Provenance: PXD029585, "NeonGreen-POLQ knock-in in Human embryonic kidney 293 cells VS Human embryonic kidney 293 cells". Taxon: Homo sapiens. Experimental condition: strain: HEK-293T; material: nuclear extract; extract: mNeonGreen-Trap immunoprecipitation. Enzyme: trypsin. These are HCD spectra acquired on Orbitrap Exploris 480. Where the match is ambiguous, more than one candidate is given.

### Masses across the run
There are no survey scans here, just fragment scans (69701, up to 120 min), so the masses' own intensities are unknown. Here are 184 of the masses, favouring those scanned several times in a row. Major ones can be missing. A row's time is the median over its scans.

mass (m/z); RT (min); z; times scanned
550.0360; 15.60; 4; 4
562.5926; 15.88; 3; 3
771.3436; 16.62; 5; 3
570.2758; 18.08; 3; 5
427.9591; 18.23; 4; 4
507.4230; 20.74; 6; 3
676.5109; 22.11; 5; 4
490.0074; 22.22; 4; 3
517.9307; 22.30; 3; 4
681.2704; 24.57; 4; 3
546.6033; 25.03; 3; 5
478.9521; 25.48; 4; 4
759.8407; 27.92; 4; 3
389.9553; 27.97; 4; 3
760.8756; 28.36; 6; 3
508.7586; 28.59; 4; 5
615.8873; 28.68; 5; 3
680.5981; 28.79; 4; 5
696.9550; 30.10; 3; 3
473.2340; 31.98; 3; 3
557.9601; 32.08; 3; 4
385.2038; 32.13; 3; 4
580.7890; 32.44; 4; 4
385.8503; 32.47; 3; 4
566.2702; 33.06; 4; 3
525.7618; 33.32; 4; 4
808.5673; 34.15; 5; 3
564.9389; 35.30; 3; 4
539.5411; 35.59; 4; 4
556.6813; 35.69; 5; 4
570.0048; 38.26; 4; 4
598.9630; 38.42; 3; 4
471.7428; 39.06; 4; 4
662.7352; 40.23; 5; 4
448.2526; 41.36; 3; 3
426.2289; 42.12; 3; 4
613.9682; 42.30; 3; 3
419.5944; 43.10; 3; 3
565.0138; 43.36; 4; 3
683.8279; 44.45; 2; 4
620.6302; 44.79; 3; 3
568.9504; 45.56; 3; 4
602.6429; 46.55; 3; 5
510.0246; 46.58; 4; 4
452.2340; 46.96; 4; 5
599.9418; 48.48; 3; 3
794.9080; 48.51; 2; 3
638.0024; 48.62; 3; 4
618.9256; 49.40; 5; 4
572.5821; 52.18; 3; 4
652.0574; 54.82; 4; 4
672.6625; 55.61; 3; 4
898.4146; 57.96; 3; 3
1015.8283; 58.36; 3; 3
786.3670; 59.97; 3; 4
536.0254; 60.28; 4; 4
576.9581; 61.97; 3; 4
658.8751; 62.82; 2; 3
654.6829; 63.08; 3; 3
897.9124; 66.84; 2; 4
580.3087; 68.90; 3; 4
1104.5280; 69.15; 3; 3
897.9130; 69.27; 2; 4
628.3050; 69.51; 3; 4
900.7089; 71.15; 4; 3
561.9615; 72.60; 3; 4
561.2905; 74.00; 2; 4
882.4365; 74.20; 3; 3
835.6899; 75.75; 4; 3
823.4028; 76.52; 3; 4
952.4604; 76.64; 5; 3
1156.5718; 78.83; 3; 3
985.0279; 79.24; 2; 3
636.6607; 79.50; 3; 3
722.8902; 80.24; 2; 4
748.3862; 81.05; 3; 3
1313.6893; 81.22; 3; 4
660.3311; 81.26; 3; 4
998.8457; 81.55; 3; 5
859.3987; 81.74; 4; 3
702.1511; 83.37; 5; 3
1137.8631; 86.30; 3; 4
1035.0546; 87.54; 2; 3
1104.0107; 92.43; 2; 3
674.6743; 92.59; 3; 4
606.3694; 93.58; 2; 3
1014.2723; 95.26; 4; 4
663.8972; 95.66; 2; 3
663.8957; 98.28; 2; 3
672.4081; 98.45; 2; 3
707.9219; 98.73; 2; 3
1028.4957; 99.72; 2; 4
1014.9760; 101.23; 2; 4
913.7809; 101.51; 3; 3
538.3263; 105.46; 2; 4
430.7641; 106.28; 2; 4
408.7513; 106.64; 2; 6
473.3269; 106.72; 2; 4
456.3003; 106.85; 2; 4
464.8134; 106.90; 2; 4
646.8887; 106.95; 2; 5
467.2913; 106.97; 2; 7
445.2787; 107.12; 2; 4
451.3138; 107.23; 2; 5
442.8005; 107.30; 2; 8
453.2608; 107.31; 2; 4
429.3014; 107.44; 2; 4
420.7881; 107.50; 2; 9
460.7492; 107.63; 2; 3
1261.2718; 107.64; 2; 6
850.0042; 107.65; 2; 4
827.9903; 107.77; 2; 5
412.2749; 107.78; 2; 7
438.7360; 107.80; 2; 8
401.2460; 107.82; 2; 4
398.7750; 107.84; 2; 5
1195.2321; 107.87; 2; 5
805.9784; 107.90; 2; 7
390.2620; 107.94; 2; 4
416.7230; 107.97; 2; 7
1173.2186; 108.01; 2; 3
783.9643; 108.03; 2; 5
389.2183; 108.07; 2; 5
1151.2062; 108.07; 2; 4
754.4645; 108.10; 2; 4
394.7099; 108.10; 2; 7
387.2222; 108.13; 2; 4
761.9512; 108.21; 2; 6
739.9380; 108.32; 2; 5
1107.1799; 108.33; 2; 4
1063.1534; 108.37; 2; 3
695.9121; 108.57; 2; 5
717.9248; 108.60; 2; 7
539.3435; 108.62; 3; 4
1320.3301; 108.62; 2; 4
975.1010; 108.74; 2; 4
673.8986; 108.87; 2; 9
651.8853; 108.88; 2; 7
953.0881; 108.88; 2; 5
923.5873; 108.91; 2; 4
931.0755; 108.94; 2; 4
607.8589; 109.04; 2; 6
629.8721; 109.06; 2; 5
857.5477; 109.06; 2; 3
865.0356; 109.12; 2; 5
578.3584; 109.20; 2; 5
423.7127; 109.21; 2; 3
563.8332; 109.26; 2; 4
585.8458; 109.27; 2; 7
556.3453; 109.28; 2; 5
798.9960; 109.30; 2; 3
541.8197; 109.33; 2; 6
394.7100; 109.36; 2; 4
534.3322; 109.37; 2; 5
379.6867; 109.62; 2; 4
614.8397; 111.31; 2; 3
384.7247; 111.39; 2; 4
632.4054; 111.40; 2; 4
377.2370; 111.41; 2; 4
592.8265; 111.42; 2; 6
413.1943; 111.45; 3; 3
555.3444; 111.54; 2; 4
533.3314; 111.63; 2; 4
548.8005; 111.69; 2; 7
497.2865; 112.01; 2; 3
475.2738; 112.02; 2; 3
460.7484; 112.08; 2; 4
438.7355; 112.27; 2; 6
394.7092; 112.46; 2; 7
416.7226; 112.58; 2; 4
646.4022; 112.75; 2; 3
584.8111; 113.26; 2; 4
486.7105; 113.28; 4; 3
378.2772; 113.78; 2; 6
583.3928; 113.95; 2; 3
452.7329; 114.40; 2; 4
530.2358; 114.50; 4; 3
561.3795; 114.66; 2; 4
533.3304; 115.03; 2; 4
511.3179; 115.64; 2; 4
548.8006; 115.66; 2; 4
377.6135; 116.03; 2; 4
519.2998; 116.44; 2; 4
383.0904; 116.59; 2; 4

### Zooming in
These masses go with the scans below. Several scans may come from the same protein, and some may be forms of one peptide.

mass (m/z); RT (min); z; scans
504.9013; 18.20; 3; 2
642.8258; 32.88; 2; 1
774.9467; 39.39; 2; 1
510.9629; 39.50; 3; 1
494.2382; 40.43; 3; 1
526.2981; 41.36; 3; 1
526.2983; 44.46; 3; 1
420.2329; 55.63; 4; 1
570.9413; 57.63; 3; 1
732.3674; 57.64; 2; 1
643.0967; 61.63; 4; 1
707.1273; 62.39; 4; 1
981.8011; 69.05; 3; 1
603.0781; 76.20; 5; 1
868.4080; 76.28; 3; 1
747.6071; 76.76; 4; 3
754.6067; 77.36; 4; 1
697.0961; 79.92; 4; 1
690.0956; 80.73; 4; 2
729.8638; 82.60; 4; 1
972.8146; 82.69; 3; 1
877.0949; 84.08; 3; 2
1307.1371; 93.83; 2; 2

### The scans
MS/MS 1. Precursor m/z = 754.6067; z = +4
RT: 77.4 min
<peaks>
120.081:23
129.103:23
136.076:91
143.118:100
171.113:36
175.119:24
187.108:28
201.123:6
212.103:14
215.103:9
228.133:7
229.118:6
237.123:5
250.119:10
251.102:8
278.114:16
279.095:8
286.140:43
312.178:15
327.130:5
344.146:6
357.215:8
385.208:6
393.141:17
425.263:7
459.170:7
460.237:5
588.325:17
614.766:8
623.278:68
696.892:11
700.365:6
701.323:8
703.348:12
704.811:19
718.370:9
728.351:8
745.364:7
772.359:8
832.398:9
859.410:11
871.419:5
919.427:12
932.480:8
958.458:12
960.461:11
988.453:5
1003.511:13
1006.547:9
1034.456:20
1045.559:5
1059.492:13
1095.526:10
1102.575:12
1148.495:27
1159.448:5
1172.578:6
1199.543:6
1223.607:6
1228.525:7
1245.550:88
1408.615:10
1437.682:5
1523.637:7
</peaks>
Peaks accounted for: y1 175.119; y2 312.178; y3 425.263; y4 588.325; y5 703.348; y6 832.398; y7 919.427; y8 1034.456; y9 1148.495; y10 1245.550; y10^2 623.278; y11 1408.615; y11^2 704.811; y12 1523.637; b2 171.113; b3 286.140; b4 385.208; b7 728.351; b9 1003.511; b10 1102.575; y10-NH3 1228.525; y10-NH3^2 614.766; a2 143.118; a4 357.215; DV-CO internal 187.108; LD-CO internal 201.123; PN internal 212.103; DV internal 215.103; IN internal 228.133; LD internal 229.118; NY-CO internal 250.119; NY internal 278.114; PNS[+27.9949] internal 327.130; DVE internal 344.146; NYD internal 393.141; DVED internal 459.170; imm. F 120.081; imm. Y 136.076
Putative peptide: GLDVEDVKFVINYDYPNS[+27.9949]SEDYIHR
Reliability: 0.85

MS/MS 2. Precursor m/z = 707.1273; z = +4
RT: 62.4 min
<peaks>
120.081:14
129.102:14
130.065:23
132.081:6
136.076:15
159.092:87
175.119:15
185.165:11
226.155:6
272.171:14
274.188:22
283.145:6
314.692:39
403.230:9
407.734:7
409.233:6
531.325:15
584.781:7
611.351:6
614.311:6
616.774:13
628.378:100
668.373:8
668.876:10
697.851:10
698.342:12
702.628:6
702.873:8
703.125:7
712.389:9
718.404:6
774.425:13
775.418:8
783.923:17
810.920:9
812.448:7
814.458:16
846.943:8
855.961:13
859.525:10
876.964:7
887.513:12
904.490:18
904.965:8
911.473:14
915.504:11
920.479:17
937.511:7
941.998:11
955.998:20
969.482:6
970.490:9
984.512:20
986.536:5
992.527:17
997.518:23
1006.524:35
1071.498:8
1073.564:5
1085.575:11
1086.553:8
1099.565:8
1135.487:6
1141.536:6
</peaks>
Peaks accounted for: y1 175.119; y2 274.188; y3 403.230; y4 531.325; y5 628.378; y5^2 314.692; y6 814.458; y6^2 407.734; y7 915.504; y8 986.536; y9 1073.564; b8 937.511; b12^2 718.404; b13^2 783.923; b14^2 876.964; b15^2 920.479; b16^2 955.998; b17^2 1006.524; b18^2 1099.565; y5-NH3 611.351; b13-NH3^2 775.418; b15-H2O^2 911.473; b17-H2O^2 997.518; a2 185.165; precursor-H2O^4 702.628; precursor-NH3^4 702.873; PK internal 226.155; imm. W 159.092; precursor-NH3^4 13C 703.125
Putative peptide: IVDQIRPDRQTLMWSATWPKEVR
Reliability: 0.99

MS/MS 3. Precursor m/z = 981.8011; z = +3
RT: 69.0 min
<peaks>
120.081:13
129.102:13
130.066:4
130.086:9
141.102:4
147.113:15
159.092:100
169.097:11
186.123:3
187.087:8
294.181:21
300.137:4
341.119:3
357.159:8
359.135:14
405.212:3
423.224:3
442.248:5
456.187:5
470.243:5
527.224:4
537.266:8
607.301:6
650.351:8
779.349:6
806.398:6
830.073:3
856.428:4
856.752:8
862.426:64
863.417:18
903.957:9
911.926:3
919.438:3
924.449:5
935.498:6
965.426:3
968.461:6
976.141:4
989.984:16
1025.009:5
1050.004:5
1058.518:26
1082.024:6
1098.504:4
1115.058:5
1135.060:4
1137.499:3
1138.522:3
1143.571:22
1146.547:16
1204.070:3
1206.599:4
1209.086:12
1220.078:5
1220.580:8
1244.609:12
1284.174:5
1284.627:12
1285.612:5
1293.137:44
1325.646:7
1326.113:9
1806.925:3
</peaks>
Peaks accounted for: y1 147.113; y2 294.181; y3 423.224; y4 537.266; y5 650.351; y7 935.498; y14 1806.925; y14^2 903.957; y16^2 989.984; y17^2 1058.518; y18^2 1115.058; y19^2 1143.571; y20^2 1209.086; y21^2 1244.609; y22^2 1293.137; y22^3 862.426; y23^3 924.449; b3 359.135; b4 456.187; b5 527.224; b9 965.426; b21^2 1204.070; y1-H2O 129.102; y1-NH3 130.086; y3-H2O 405.212; y17-NH3^2 1050.004; y19-NH3^2 1135.060; y22-NH3^2 1284.627; b3-H2O 341.119; b20-H2O^2 1138.522; PA-CO internal 141.102; PA internal 169.097; PAM internal 300.137; PAMG internal 357.159; PAMGI internal 470.243; PAMGIH internal 607.301; imm. F 120.081; imm. W 159.092
Putative peptide: DGWPAMGIHGDKSQQERDWVLNEFK
Reliability: 0.99

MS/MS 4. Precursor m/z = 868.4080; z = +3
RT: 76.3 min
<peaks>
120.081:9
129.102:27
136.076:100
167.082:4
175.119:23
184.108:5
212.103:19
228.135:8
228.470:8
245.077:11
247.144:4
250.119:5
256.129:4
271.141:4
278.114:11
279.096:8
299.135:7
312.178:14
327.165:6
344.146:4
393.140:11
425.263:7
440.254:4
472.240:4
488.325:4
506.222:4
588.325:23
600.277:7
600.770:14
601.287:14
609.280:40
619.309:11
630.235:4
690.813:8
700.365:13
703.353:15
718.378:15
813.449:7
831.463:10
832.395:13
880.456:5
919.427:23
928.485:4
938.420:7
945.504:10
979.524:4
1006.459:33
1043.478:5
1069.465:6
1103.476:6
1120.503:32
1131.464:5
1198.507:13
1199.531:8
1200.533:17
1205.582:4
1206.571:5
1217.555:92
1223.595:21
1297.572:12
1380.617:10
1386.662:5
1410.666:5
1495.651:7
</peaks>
Relative to scan 1, the neutral mass is about 412.20 Da lighter. Recurring here: that scan's y1, y2, y3, y4, y5, y6 and y7.
Peaks accounted for: y1 175.119; y2 312.178; y3 425.263; y4 588.325; y5 703.353; y6 832.395; y7 919.427; y8 1006.459; y9 1120.503; y10 1217.555; y10^2 609.280; y11 1380.617; y11^2 690.813; y12 1495.651; b2 245.077; b3 344.146; b4 472.240; b5 619.309; b6 718.378; b7 831.463; b8 945.504; b10 1223.595; b11 1386.662; y9-NH3 1103.476; y10-NH3 1200.533; y10-H2O^2 600.277; y10-NH3^2 600.770; b6-H2O 700.365; b7-H2O 813.449; b8-NH3 928.485; b10-H2O 1205.582; b10-NH3 1206.571; PN-CO internal 184.108; PN internal 212.103; IN internal 228.135; FV internal 247.144; NY-CO internal 250.119; NY internal 278.114; YD internal 279.096; PNS internal 299.135; NYD internal 393.140; KFVI internal 488.325; INYD internal 506.222; PNSSED internal 630.235; imm. F 120.081; imm. Y 136.076
Putative peptide: EDVKFVINYDYPNSSEDYIHR
Reliability: 0.99

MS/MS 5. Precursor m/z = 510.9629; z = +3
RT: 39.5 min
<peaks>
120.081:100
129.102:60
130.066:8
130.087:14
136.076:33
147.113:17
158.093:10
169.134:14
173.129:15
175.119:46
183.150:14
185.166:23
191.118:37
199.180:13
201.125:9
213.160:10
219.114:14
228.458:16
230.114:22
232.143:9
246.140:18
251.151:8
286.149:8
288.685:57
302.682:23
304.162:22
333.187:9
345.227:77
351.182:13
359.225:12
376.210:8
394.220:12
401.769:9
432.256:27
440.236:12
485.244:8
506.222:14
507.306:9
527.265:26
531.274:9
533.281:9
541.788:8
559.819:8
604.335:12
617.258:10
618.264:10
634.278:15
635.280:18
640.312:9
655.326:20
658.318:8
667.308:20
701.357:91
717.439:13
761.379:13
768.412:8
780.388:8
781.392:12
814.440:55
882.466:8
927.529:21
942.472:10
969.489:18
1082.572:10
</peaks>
Peaks accounted for: y1 175.119; y3 333.187; y4 432.256; y7 701.357; y7^2 351.182; y8 814.440; y9 927.529; b4 394.220; b5^2 246.140; b6^2 302.682; b7 717.439; b7^2 359.225; y1-NH3 158.093; b4-H2O 376.210
Putative peptide: HGKAPILIAT[-18.0106]DVASR
Reliability: 0.45
Competing matches: HGKAPILIATD[-18.0106]VASR (confidence 0.40)

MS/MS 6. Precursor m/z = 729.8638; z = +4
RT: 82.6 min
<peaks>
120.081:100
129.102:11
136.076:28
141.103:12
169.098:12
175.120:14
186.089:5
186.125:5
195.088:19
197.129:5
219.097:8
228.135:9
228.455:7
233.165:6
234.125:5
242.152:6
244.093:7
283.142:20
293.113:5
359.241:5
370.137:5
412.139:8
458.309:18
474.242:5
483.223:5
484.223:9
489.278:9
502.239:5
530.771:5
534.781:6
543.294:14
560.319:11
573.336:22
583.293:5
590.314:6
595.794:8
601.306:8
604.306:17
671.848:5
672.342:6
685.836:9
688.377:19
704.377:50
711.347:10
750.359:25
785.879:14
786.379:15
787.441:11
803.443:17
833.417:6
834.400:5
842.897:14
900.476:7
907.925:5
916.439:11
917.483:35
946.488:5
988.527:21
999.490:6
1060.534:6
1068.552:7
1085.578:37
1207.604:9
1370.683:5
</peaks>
Peaks accounted for: y1 175.120; y3 359.241; y4 458.309; y5 573.336; y6 704.377; y7 803.443; y8 917.483; y9 988.527; y10 1085.578; y10^2 543.294; b2 195.088; b4 412.139; b8 833.417; b9 946.488; b10 1060.534; b10^2 530.771; b11 1207.604; b11^2 604.306; b12 1370.683; b12^2 685.836; b13^2 750.359; b14^2 785.879; b15^2 842.897; b16^2 916.439; y10-NH3 1068.552; y10-NH3^2 534.781; b11-NH3^2 595.794; b16-NH3^2 907.925; PA-CO internal 141.103; PA internal 169.098; AN internal 186.089; PV internal 197.129; LN internal 228.135; PAN internal 283.142; YE internal 293.113; imm. F 120.081; imm. Y 136.076; b14^2 13C 786.379
Putative peptide: GHNCPKPVLNFYEANFPANVMDVIAR
Reliability: 0.99

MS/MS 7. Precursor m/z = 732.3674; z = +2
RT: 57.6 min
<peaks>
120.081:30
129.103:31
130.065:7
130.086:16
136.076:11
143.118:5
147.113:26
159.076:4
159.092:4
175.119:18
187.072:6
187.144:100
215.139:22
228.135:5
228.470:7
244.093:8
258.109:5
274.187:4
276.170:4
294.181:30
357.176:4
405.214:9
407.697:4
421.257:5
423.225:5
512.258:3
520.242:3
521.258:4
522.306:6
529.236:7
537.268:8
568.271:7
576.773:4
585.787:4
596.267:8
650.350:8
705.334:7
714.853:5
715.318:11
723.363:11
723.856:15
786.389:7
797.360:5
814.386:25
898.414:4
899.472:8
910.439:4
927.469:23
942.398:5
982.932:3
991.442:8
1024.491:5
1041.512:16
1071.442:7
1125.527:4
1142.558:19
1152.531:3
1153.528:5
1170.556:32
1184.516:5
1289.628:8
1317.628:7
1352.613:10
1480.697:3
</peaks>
Relative to scan 3, the neutral mass is about 1479.66 Da lighter. The peaks in common include that scan's y1, y2, y3, y4 and y5.
Peaks accounted for: y1 147.113; y2 294.181; y3 423.225; y4 537.268; y5 650.350; b2 258.109; b4 529.236; b5 715.318; b6 814.386; b6^2 407.697; b7 927.469; b8 1041.512; b8^2 521.258; b9 1170.556; b9^2 585.787; b10 1317.628; y1-H2O 129.103; y1-NH3 130.086; y2-H2O 276.170; y3-H2O 405.214; y4-NH3 520.242; b6-NH3 797.360; b7-NH3 910.439; b8-NH3 1024.491; b8-H2O^2 512.258; b9-NH3 1153.528; b9-H2O^2 576.773; a6 786.389; a7 899.472; a9 1142.558; a10 1289.628; precursor-H2O^2 723.363; precursor-NH3^2 723.856; LN internal 228.135; NE internal 244.093; LNE internal 357.176; imm. F 120.081; imm. W 159.092
Putative peptide: QERDWVLNEFK
Reliability: 0.99

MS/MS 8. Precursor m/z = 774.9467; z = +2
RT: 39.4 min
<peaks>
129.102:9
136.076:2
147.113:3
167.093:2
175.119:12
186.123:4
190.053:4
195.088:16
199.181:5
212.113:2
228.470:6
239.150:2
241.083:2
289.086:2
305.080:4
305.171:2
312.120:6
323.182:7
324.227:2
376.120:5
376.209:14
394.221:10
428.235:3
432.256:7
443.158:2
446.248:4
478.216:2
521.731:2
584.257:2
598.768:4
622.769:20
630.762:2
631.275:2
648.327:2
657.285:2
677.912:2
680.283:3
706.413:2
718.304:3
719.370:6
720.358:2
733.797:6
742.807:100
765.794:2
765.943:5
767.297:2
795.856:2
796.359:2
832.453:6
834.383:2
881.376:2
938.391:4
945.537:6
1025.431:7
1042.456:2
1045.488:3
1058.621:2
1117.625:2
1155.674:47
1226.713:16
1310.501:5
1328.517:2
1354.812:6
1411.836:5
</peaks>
Peaks accounted for: y1 175.119; y4 432.256; y6 648.327; y7 719.370; y8 832.453; y9 945.537; y10 1058.621; y11 1155.674; y12 1226.713; y13 1354.812; y13^2 677.912; y14 1411.836; y14^2 706.413; b2 195.088; b3 323.182; b4 394.221; b3-H2O 305.171; b4-H2O 376.209; a2 167.093; precursor-H2O^2 765.943; GK internal 186.123; PIL internal 324.227
Putative peptide: HGKAPILIATDVASR
Reliability: 0.99

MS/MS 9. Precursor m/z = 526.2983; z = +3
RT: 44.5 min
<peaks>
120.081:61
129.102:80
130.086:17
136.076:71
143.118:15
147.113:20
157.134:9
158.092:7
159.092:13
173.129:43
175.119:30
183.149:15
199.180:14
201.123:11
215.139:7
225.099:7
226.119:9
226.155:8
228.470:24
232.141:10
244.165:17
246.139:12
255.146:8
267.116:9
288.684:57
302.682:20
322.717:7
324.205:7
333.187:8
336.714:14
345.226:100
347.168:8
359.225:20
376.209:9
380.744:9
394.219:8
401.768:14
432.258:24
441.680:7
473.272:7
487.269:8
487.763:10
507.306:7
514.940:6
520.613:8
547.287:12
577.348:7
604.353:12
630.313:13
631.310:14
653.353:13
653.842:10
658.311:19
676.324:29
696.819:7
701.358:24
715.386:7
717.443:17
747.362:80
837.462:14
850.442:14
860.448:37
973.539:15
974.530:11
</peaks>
Against scan 8, this peptide measures about 27.99 Da heavier. The peaks in common include scan 8's b4, y1 and y4. Moved by the same mass: that scan's y6 to 676.324, y7 to 747.362, y8 to 860.448, y9 to 973.539.
Peaks accounted for: y1 175.119; y3 333.187; y4 432.258; y5 547.287; y6 676.324; y7 747.362; y8 860.448; y9 973.539; y9^2 487.269; b4 394.219; b5^2 246.139; b6 604.353; b6^2 302.682; b7 717.443; b7^2 359.225; y1-NH3 158.092; y6-H2O 658.311; b4-H2O 376.209; precursor-NH3^3 520.613
Putative peptide: HGKAPILIAT[+27.9949]DVASR
Reliability: 0.90

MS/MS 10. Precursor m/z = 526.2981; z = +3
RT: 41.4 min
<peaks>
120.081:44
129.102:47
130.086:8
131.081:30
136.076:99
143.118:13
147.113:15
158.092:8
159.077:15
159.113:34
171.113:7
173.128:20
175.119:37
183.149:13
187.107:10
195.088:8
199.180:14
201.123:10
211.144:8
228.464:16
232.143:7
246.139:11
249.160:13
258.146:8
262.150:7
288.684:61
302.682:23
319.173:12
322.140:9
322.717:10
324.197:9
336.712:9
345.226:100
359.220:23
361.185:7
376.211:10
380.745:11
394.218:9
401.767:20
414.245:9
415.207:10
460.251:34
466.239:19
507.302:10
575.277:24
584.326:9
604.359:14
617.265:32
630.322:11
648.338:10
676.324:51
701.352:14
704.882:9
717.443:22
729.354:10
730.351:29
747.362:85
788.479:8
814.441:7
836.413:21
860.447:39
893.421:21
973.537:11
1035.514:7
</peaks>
Same precursor as scan 9, but 3 min earlier. A modification may sit on another residue here, which would move the fragments between the two sites. Shared peaks include scan 9's b6^2, b7, b7^2, y1, y6, y7, y8 and y9.
Peaks accounted for: y1 175.119; y3 361.185; y4 460.251; y5 575.277; y6 676.324; y7 747.362; y8 860.447; y9 973.537; b2 195.088; b4 394.218; b5^2 246.139; b6 604.359; b6^2 302.682; b7 717.443; b7^2 359.220; y1-NH3 158.092; y7-H2O 729.354; b4-H2O 376.211
Putative peptide: HGKAPILIATDVAS[+27.9949]R
Reliability: 0.75

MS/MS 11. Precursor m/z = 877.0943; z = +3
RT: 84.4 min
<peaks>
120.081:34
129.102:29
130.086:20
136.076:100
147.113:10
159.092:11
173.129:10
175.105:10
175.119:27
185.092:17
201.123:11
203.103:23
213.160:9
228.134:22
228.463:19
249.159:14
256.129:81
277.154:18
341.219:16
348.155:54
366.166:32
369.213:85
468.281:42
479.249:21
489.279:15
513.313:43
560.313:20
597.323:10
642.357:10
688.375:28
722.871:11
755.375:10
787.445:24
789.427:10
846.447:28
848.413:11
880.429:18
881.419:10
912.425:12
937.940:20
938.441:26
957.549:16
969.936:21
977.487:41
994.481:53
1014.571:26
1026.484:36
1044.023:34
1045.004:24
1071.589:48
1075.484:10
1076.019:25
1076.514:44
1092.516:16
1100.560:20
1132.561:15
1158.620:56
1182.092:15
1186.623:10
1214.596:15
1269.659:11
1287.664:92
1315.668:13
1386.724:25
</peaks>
Peaks accounted for: y1 175.119; y4 513.313; y5 642.357; y6 789.427; y7 846.447; y8 977.487; y9 1092.516; y15^2 912.425; y16^2 969.936; y17^2 1026.484; y18^2 1076.019; y19^2 1132.561; y19^3 755.375; b2 203.103; b3 366.166; b4 479.249; y9-NH3 1075.484; y15-CH4SO^2 880.429; y16-CH4SO^2 937.940; y17-CH4SO^2 994.481; y19-CH4SO^2 1100.560; b2-H2O 185.092; b3-H2O 348.155; b5-H2O 560.313; a2 175.105; imm. F 120.081; imm. Y 136.076; y16-CH4SO^2 13C 938.441; y18^2 13C 1076.514
Putative peptide: TTYLVLDEADRM[+15.9949]LDMGFEPQIR
Reliability: 0.99

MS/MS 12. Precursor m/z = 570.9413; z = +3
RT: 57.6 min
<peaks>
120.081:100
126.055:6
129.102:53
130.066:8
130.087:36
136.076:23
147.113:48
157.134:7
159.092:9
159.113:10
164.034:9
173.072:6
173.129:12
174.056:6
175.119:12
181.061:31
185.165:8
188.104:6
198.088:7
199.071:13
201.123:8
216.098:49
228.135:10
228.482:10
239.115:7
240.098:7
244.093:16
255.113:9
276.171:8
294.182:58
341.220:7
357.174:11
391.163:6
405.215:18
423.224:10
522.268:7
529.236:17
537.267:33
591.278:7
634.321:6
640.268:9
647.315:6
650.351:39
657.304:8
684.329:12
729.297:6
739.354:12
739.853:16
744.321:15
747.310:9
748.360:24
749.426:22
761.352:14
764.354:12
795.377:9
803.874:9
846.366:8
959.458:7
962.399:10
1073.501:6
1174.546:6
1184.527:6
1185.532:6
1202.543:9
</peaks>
Against scan 7, the neutral mass is about 247.08 Da heavier. The peaks in common include scan 7's y1, y2, y3, y4 and y5. Shifted by that mass: that scan's b5 to 962.399 (b7 here), b7 to 1174.546 (b9 here).
Peaks accounted for: y1 147.113; y2 294.182; y3 423.224; y4 537.267; y5 650.351; y6 749.426; y10^2 684.329; y11^2 748.360; b2 216.098; b6 744.321; b7 962.399; b9 1174.546; y1-H2O 129.102; y1-NH3 130.087; y2-H2O 276.171; y3-H2O 405.215; y11-H2O^2 739.354; y11-NH3^2 739.853; y12-NH3^2 803.874; b2-H2O 198.088; b2-NH3 199.071; a2 188.104; LN internal 228.135; NE internal 244.093; LNE internal 357.174; NEF internal 391.163; QERD internal 529.236; imm. F 120.081; imm. W 159.092
Putative peptide: SQQERDW[+31.9898]VLNEFK
Reliability: 0.90

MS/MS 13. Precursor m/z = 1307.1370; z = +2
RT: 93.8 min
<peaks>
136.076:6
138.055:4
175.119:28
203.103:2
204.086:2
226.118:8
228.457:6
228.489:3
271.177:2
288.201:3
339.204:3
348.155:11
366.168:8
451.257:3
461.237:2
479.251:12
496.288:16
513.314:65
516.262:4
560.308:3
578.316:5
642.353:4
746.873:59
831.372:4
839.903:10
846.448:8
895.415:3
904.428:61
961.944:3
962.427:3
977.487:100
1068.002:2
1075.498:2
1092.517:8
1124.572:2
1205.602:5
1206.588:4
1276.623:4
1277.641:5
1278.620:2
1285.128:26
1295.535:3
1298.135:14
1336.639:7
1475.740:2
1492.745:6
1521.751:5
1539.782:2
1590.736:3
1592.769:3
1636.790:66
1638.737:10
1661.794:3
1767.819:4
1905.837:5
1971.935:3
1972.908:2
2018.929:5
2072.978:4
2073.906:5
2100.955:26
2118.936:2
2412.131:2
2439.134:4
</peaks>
Compared with scan 11, this peptide measures about 16.00 Da lighter. Recurring here: that scan's b3, b4, y1, y4, y5, y7, y8 and y9. Moved by the same mass, divided by the ion's charge: scan 11's y15^2 to 904.428, y16^2 to 961.944, y18^2 to 1068.002, y19^2 to 1124.572.
Peaks accounted for: y1 175.119; y2 288.201; y4 513.314; y5 642.353; y7 846.448; y8 977.487; y9 1092.517; y10 1205.602; y11 1336.639; y12 1492.745; y12^2 746.873; y14^2 839.903; y15^2 904.428; y16^2 961.944; y18^2 1068.002; y19^2 1124.572; b2 203.103; b3 366.168; b4 479.251; b5 578.316; b11 1277.641; b13 1521.751; b14 1636.790; b15 1767.819; b17 1971.935; b18 2100.955; b21 2439.134; y2-NH3 271.177; y4-NH3 496.288; y9-NH3 1075.498; y12-NH3 1475.740; y13-NH3 1590.736; y14-NH3 1661.794; y15-H2O^2 895.415; y16-NH3 1905.837; y17-NH3 2018.929; b3-H2O 348.155; b4-H2O 461.237; b5-H2O 560.308; a4 451.257; a18 2072.978; precursor-H2O^2 1298.135; PQ internal 226.118; PQI internal 339.204; DRML internal 516.262; imm. Y 136.076
Putative peptide: TTYLVLDEADRMLDMGFEPQIR
Reliability: 0.99

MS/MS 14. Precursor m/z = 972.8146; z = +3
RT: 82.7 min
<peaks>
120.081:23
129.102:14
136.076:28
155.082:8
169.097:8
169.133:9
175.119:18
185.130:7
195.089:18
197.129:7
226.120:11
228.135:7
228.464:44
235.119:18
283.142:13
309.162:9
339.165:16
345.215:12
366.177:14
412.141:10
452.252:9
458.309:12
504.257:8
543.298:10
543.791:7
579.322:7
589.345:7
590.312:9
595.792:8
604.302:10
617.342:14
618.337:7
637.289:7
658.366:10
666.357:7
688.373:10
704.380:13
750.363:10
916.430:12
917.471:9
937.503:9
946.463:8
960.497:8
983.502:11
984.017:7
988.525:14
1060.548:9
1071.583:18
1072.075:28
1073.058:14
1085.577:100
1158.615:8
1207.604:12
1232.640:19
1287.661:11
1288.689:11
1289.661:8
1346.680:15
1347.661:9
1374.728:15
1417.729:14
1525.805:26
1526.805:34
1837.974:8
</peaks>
The same neutral mass as scan 6, at another charge and at about the same time. Shared peaks include that scan's b16^2, y1, y4, y6, y8, y9, y10 and y10^2.
Peaks accounted for: y1 175.119; y4 458.309; y6 704.380; y8 917.471; y9 988.525; y10 1085.577; y10^2 543.298; y11 1232.640; y12 1346.680; y13 1417.729; b2 195.089; b4 412.141; b6 637.289; b10 1060.548; b11 1207.604; b11^2 604.302; b13^2 750.363; b16^2 916.430; b11-NH3^2 595.792; PA internal 169.097; PV-CO internal 169.133; IA internal 185.130; PV internal 197.129; LN internal 228.135; PAN internal 283.142; imm. F 120.081; imm. Y 136.076
Putative peptide: GHNCPKPVLNFYEANFPANVMDVIAR
Reliability: 0.99

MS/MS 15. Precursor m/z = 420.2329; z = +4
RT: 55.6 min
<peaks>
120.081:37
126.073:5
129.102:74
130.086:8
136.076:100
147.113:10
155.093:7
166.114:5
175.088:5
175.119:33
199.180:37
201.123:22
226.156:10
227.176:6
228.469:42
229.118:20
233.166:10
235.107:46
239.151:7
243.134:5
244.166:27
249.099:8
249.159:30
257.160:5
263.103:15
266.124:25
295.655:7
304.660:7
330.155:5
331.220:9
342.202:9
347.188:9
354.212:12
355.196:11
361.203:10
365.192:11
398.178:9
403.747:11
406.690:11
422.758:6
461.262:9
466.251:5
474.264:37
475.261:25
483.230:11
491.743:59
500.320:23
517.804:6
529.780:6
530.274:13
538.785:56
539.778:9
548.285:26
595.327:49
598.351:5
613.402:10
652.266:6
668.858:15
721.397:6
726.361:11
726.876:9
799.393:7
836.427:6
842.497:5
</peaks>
Peaks accounted for: y1 175.119; y2 331.220; y2^2 166.114; y7^2 422.758; y8^2 474.264; y9^2 538.785; y10^2 595.327; y11^2 668.858; b2 227.176; b3 342.202; y9-H2O^2 529.780; y9-NH3^2 530.274; a2 199.180; imm. F 120.081
Putative peptide: LIDFLECGKTNLRR
Reliability: 0.99
Probable co-eluting peptide: HQVKDLLDLIKQPK/4 at m/z 419.50, with y1 147.113; y2 244.166; b2 266.124; b3 365.192; y4 500.320; y5 613.402; b6 721.397

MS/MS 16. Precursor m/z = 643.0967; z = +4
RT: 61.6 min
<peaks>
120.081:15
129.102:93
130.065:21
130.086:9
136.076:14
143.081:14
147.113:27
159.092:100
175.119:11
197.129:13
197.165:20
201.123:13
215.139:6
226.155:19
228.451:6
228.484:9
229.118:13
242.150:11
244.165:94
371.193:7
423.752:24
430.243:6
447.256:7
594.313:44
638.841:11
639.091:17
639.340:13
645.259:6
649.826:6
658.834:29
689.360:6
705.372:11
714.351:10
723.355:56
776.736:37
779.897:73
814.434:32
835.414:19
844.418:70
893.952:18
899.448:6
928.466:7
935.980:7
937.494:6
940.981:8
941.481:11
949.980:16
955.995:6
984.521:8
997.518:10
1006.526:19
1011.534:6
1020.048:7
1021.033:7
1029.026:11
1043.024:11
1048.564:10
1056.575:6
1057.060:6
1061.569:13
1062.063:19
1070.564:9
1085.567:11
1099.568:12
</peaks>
Peaks accounted for: y1 147.113; y2 244.165; y3 430.243; y6 689.360; y17^3 705.372; y19^3 776.736; y20^3 814.434; b16^2 984.521; b17^2 1020.048; b18^2 1070.564; y1-H2O 129.102; y1-NH3 130.086; y2-H2O 226.155; y15-NH3^2 928.466; b9-NH3 1048.564; b17-NH3^2 1011.534; b18-H2O^2 1061.569; b18-NH3^2 1062.063; precursor-NH3^4 638.841; imm. W 159.092; precursor-NH3^4 13C 639.091; precursor-NH3^4 13C2 639.340
Putative peptide: KIVDQIRPDRQTLMWSATWPK
Reliability: 0.90

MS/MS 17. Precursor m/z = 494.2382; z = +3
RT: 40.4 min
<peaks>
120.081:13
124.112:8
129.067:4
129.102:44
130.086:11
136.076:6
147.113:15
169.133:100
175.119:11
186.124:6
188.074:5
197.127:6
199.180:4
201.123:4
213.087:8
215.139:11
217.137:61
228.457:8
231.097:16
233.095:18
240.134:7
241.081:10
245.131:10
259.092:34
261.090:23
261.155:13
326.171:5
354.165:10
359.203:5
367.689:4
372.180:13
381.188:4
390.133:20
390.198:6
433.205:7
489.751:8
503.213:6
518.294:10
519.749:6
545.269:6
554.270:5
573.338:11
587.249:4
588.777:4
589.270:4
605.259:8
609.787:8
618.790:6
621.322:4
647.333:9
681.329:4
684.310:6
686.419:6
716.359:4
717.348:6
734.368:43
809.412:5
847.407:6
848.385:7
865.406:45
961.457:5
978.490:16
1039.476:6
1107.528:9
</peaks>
Peaks accounted for: y1 147.113; y2 261.155; y3 390.198; y4 518.294; y5 647.333; y6 734.368; y6^2 367.689; y7 865.406; y7^2 433.205; y8 978.490; y8^2 489.751; y9 1107.528; y9^2 554.270; y10^2 618.790; y11^2 684.310; b2 245.131; b4 503.213; y1-H2O 129.102; y1-NH3 130.086; y6-H2O 716.359; y6-NH3 717.348; y7-NH3 848.385; y8-NH3 961.457; y9-H2O^2 545.269; y10-H2O^2 609.787; a2 217.137; EE-CO internal 231.097; ME-CO internal 233.095; EE-H2O internal 241.081; EE internal 259.092; ME internal 261.090; MEE internal 390.133
Putative peptide: LMEEIMSEKENK
Reliability: 0.99

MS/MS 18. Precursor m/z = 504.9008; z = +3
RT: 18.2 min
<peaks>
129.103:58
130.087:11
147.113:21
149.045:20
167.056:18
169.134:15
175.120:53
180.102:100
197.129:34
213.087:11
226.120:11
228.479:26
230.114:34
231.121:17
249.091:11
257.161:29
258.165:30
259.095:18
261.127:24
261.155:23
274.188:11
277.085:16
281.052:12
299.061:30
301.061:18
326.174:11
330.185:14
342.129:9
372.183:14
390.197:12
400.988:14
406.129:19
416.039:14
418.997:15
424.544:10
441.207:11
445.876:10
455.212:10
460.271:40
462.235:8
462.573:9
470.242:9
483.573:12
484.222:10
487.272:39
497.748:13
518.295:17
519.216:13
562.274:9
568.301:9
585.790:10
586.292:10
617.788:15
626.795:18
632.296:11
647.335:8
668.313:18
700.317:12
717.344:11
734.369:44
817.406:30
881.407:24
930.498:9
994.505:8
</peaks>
Relative to scan 17, the neutral mass is about 31.99 Da heavier. Recurring here: scan 17's y1, y2, y3, y4, y5 and y6. Shifted by that mass, divided by the ion's charge: scan 17's y11^2 to 700.317.
Peaks accounted for: y1 147.113; y2 261.155; y3 390.197; y4 518.295; y5 647.335; y6 734.369; y7 881.407; y7^2 441.207; y8 994.505; y8^2 497.748; y9^2 562.274; y10^2 626.795; y11^2 700.317; b2 261.127; b4 519.216; b5 632.296; y1-H2O 129.103; y1-NH3 130.087; y3-H2O 372.183; y6-NH3 717.344; y7-CH4SO 817.406; y8-CH4SO 930.498; y10-H2O^2 617.788; y11-CH4SO^2 668.313; b2-CH4SO 197.129; b3-CH4SO 326.174; b4-CH4SO 455.212; b5-CH4SO 568.301; precursor-CH4SO^3 483.573; M[+15.9949]EE internal 406.129
Putative peptide: LM[+15.9949]EEIM[+15.9949]SEKENK
Reliability: 0.99

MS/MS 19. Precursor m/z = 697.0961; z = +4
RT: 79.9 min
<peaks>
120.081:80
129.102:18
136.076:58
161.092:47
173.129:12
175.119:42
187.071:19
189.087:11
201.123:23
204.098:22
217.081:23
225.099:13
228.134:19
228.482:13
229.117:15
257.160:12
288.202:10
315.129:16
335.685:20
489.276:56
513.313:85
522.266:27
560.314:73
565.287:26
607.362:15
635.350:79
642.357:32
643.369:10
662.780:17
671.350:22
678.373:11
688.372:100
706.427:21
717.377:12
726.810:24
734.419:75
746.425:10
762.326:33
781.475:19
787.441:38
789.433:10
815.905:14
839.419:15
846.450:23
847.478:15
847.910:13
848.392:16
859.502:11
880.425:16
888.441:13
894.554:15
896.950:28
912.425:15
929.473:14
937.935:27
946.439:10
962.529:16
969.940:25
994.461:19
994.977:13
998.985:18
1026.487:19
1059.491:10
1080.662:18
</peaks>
Against scan 11, the neutral mass is about 156.09 Da heavier. Shared peaks include that scan's y1, y4, y5, y6, y7, y15^2, y16^2 and y17^2. Moved by the same mass: scan 11's b3 to 522.266 (b4 here), b4 to 635.350 (b5 here).
Peaks accounted for: y1 175.119; y2 288.202; y4 513.313; y4^2 257.160; y5 642.357; y6 789.433; y7 846.450; y14^2 847.910; y15^2 912.425; y16^2 969.940; y17^2 1026.487; b4 522.266; b5 635.350; b6 734.419; b8 962.529; b12^2 717.377; b15^2 896.950; b17^2 998.985; y14-CH4SO^2 815.905; y15-CH4SO^2 880.425; y16-CH4SO^2 937.935; b15-NH3^2 888.441; a6 706.427; AD internal 187.071; LD-CO internal 201.123; LD internal 229.117; imm. F 120.081; imm. Y 136.076
Putative peptide: RTTYLVLDEADRMLDM[+15.9949]GFEPQIR
Reliability: 0.95
Competing matches: RTTYLVLDEADRM[+15.9949]LDMGFEPQIR (confidence 0.05)

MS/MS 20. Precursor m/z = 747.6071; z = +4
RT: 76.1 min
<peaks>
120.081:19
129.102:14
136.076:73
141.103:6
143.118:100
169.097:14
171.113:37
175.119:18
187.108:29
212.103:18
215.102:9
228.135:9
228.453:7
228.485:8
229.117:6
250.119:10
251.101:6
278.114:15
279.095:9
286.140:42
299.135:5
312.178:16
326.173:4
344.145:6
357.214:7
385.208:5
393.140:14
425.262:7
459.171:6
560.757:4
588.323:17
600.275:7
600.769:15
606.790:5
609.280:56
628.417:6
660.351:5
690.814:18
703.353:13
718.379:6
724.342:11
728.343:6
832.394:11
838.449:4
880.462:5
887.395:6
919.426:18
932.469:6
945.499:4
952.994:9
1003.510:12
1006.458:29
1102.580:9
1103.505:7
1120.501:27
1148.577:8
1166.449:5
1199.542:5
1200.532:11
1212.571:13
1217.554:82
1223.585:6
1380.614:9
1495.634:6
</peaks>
Relative to scan 1, this peptide measures about 28.00 Da lighter. The peaks in common include that scan's b10, y1, y2, y3, y4, y5, y6 and y7. Moved by the same mass, divided by the ion's charge: that scan's y8 to 1006.458, y9 to 1120.501, y10 to 1217.554, y10^2 to 609.280, y11 to 1380.614.
Peaks accounted for: y1 175.119; y2 312.178; y3 425.262; y4 588.323; y5 703.353; y6 832.394; y7 919.426; y8 1006.458; y9 1120.501; y9^2 560.757; y10 1217.554; y10^2 609.280; y11 1380.614; y11^2 690.814; y12 1495.634; b2 171.113; b3 286.140; b4 385.208; b7 728.343; b9 1003.510; b10 1102.580; y10-H2O 1199.542; y10-H2O^2 600.275; y10-NH3^2 600.769; a2 143.118; a4 357.214; DV-CO internal 187.108; PN internal 212.103; DV internal 215.102; IN internal 228.135; LD internal 229.117; NY-CO internal 250.119; YD-CO internal 251.101; NY internal 278.114; YD internal 279.095; PNS internal 299.135; DVE internal 344.145; NYD internal 393.140; DVED internal 459.171; imm. F 120.081; imm. Y 136.076
Putative peptide: GLDVEDVKFVINYDYPNSSEDYIHR
Reliability: 0.99

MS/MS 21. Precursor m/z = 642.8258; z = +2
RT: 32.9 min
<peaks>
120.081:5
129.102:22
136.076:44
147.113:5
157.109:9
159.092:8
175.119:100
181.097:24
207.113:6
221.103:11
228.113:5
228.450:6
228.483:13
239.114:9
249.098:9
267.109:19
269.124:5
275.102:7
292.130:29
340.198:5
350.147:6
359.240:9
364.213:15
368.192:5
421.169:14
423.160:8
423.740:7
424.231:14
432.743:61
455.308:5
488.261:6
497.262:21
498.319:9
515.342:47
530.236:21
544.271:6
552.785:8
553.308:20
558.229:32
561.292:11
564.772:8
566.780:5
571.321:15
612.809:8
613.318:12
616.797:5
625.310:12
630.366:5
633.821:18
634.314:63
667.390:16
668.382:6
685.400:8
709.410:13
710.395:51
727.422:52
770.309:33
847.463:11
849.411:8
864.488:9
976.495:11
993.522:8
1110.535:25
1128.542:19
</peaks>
Peaks accounted for: y1 175.119; y4 515.342; y5 630.366; y6 727.422; y6^2 364.213; y7 864.488; y7^2 432.743; y8 993.522; y8^2 497.262; y9^2 561.292; b2 292.130; b3 421.169; b4 558.229; b6 770.309; b9 1110.535; y1-H2O 157.109; y4-NH3 498.319; y6-H2O 709.410; y6-NH3 710.395; y7-NH3 847.463; y7-H2O^2 423.740; y7-NH3^2 424.231; y8-NH3 976.495; y8-H2O^2 488.261; y9-NH3^2 552.785; b2-NH3 275.102; a4 530.236; precursor-H2O^2 633.821; precursor-NH3^2 634.314; EH-CO internal 239.114; EH-H2O internal 249.098; EH internal 267.109; HPD internal 350.147; PDLAR internal 553.308; imm. Y 136.076
Putative peptide: YQEHPDLARR
Reliability: 0.99

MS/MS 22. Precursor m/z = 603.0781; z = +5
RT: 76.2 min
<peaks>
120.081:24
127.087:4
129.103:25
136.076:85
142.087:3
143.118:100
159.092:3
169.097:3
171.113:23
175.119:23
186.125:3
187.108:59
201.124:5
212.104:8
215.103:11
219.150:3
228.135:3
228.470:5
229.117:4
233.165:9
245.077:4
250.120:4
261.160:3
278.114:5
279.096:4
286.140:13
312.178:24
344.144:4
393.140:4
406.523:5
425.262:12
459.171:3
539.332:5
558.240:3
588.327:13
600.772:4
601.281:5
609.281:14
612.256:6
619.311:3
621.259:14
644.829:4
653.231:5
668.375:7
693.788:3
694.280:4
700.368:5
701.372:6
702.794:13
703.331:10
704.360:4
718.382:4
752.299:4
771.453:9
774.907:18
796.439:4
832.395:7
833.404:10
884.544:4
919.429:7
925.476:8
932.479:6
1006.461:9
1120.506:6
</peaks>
Compared with scan 20, this peptide measures about 23.95 Da heavier. Recurring here: scan 20's y2, y3, y4, y6, y7, y8, y9 and y10^2. Shifted by that mass: scan 20's b7 to 752.299.
Peaks accounted for: y1 175.119; y2 312.178; y3 425.262; y4 588.327; y6 832.395; y7 919.429; y8 1006.461; y9 1120.506; y10^2 609.281; y10^3 406.523; b2 171.113; b3 286.140; b6 653.231; b7 752.299; y10-NH3^2 600.772; a2 143.118; DV-CO internal 187.108; LD-CO internal 201.124; PN internal 212.104; DV internal 215.103; IN internal 228.135; LD internal 229.117; ED internal 245.077; NY-CO internal 250.120; NY internal 278.114; YD internal 279.096; NYD internal 393.140; imm. F 120.081; imm. Y 136.076
Putative peptide: GLDVEDVKFVINYDYPNSSEDYIHR with an aluminium ion in place of three protons (+23.958 Da); the site is not settled
Reliability: 0.90

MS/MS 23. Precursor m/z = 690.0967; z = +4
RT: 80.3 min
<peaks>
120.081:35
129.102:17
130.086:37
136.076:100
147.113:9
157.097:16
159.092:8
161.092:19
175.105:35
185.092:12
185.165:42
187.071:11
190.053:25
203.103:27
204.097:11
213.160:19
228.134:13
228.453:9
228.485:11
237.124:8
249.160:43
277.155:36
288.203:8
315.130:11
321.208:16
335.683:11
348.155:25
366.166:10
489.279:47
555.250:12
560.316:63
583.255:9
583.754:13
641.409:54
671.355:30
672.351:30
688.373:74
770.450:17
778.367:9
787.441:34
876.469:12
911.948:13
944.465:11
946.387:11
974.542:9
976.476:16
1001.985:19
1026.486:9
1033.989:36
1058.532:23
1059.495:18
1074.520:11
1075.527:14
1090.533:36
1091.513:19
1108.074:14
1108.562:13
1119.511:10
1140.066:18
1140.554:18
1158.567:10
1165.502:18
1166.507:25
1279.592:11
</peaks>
Relative to scan 11, this peptide measures about 128.10 Da heavier. Shared peaks include that scan's b2 and b3. Moved by the same mass, divided by the ion's charge: that scan's y4 to 641.409 (y5 here), y5 to 770.450 (y6 here), y7 to 974.542 (y8 here), y15^2 to 976.476 (y16^2 here), y16^2 to 1033.989 (y17^2 here).
Peaks accounted for: y1 147.113; y5 641.409; y5^2 321.208; y6 770.450; y8 974.542; y15^2 911.948; y16^2 976.476; y17^2 1033.989; y18^2 1090.533; y19^2 1140.066; b2 203.103; b3 366.166; y1-H2O 129.102; y1-NH3 130.086; y17-CH4SO^2 1001.985; y18-CH4SO^2 1058.532; b2-H2O 185.092; b3-H2O 348.155; a2 175.105; LV-CO internal 185.165; AD internal 187.071; LV internal 213.160; YL-CO internal 249.160; YL internal 277.155; imm. F 120.081; imm. Y 136.076
Putative peptide: TTYLVLDEADRMLDM[+15.9949]GFEPQIRK
Reliability: 0.75
Competing matches: TTYLVLDEADRM[+15.9949]LDMGFEPQIRK (confidence 0.20)

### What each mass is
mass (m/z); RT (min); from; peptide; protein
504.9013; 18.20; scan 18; LM[+15.9949]EEIM[+15.9949]SEKENK; DDX5
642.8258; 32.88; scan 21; YQEHPDLARR; DDX5
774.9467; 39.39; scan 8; HGKAPILIATDVASR; DDX5
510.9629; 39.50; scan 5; HGKAPILIAT[-18.0106]DVASR (site uncertain); DDX5
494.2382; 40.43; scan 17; LMEEIMSEKENK; DDX5
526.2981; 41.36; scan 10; HGKAPILIATDVAS[+27.9949]R (uncertain); DDX5, if the peptide is right
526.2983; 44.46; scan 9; HGKAPILIAT[+27.9949]DVASR; DDX5
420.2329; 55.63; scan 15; LIDFLECGKTNLRR; DDX5
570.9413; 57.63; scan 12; SQQERDW[+31.9898]VLNEFK; DDX5
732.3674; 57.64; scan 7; QERDWVLNEFK; DDX5
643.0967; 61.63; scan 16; KIVDQIRPDRQTLMWSATWPK; DDX5 (or a close relative)
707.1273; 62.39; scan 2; IVDQIRPDRQTLMWSATWPKEVR; DDX5 (or a close relative)
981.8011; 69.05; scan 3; DGWPAMGIHGDKSQQERDWVLNEFK; DDX5
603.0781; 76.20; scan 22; GLDVEDVKFVINYDYPNSSEDYIHR + an aluminium ion in place of three protons (+23.958 Da) (site open); DDX5
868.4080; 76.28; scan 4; EDVKFVINYDYPNSSEDYIHR; DDX5
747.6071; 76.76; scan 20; GLDVEDVKFVINYDYPNSSEDYIHR; DDX5
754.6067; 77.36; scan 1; GLDVEDVKFVINYDYPNS[+27.9949]SEDYIHR; DDX5
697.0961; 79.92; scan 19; RTTYLVLDEADRMLDM[+15.9949]GFEPQIR (site uncertain); DDX5
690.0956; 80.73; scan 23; TTYLVLDEADRMLDM[+15.9949]GFEPQIRK (site uncertain); DDX5
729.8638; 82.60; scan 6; GHNCPKPVLNFYEANFPANVMDVIAR; DDX5
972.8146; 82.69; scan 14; GHNCPKPVLNFYEANFPANVMDVIAR; DDX5
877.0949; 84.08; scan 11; TTYLVLDEADRM[+15.9949]LDMGFEPQIR; DDX5
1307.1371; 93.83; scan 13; TTYLVLDEADRMLDMGFEPQIR; DDX5

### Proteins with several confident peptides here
- Scans 1, 2, 3, 4, 5, 6, 7, 8, 9, 11, 12, 13, 14, 15, 16, 17, 18, 19, 20, 21, 22 and 23: 15 peptides of Probable ATP-dependent RNA helicase DDX5 (DDX5, P17844). These scans cover residues 59-68, 86-111, 228-287, 332-343 and 364-428 of its 614 residues. 2 of the peptides could also come from a close relative. Scan 10 may belong here too.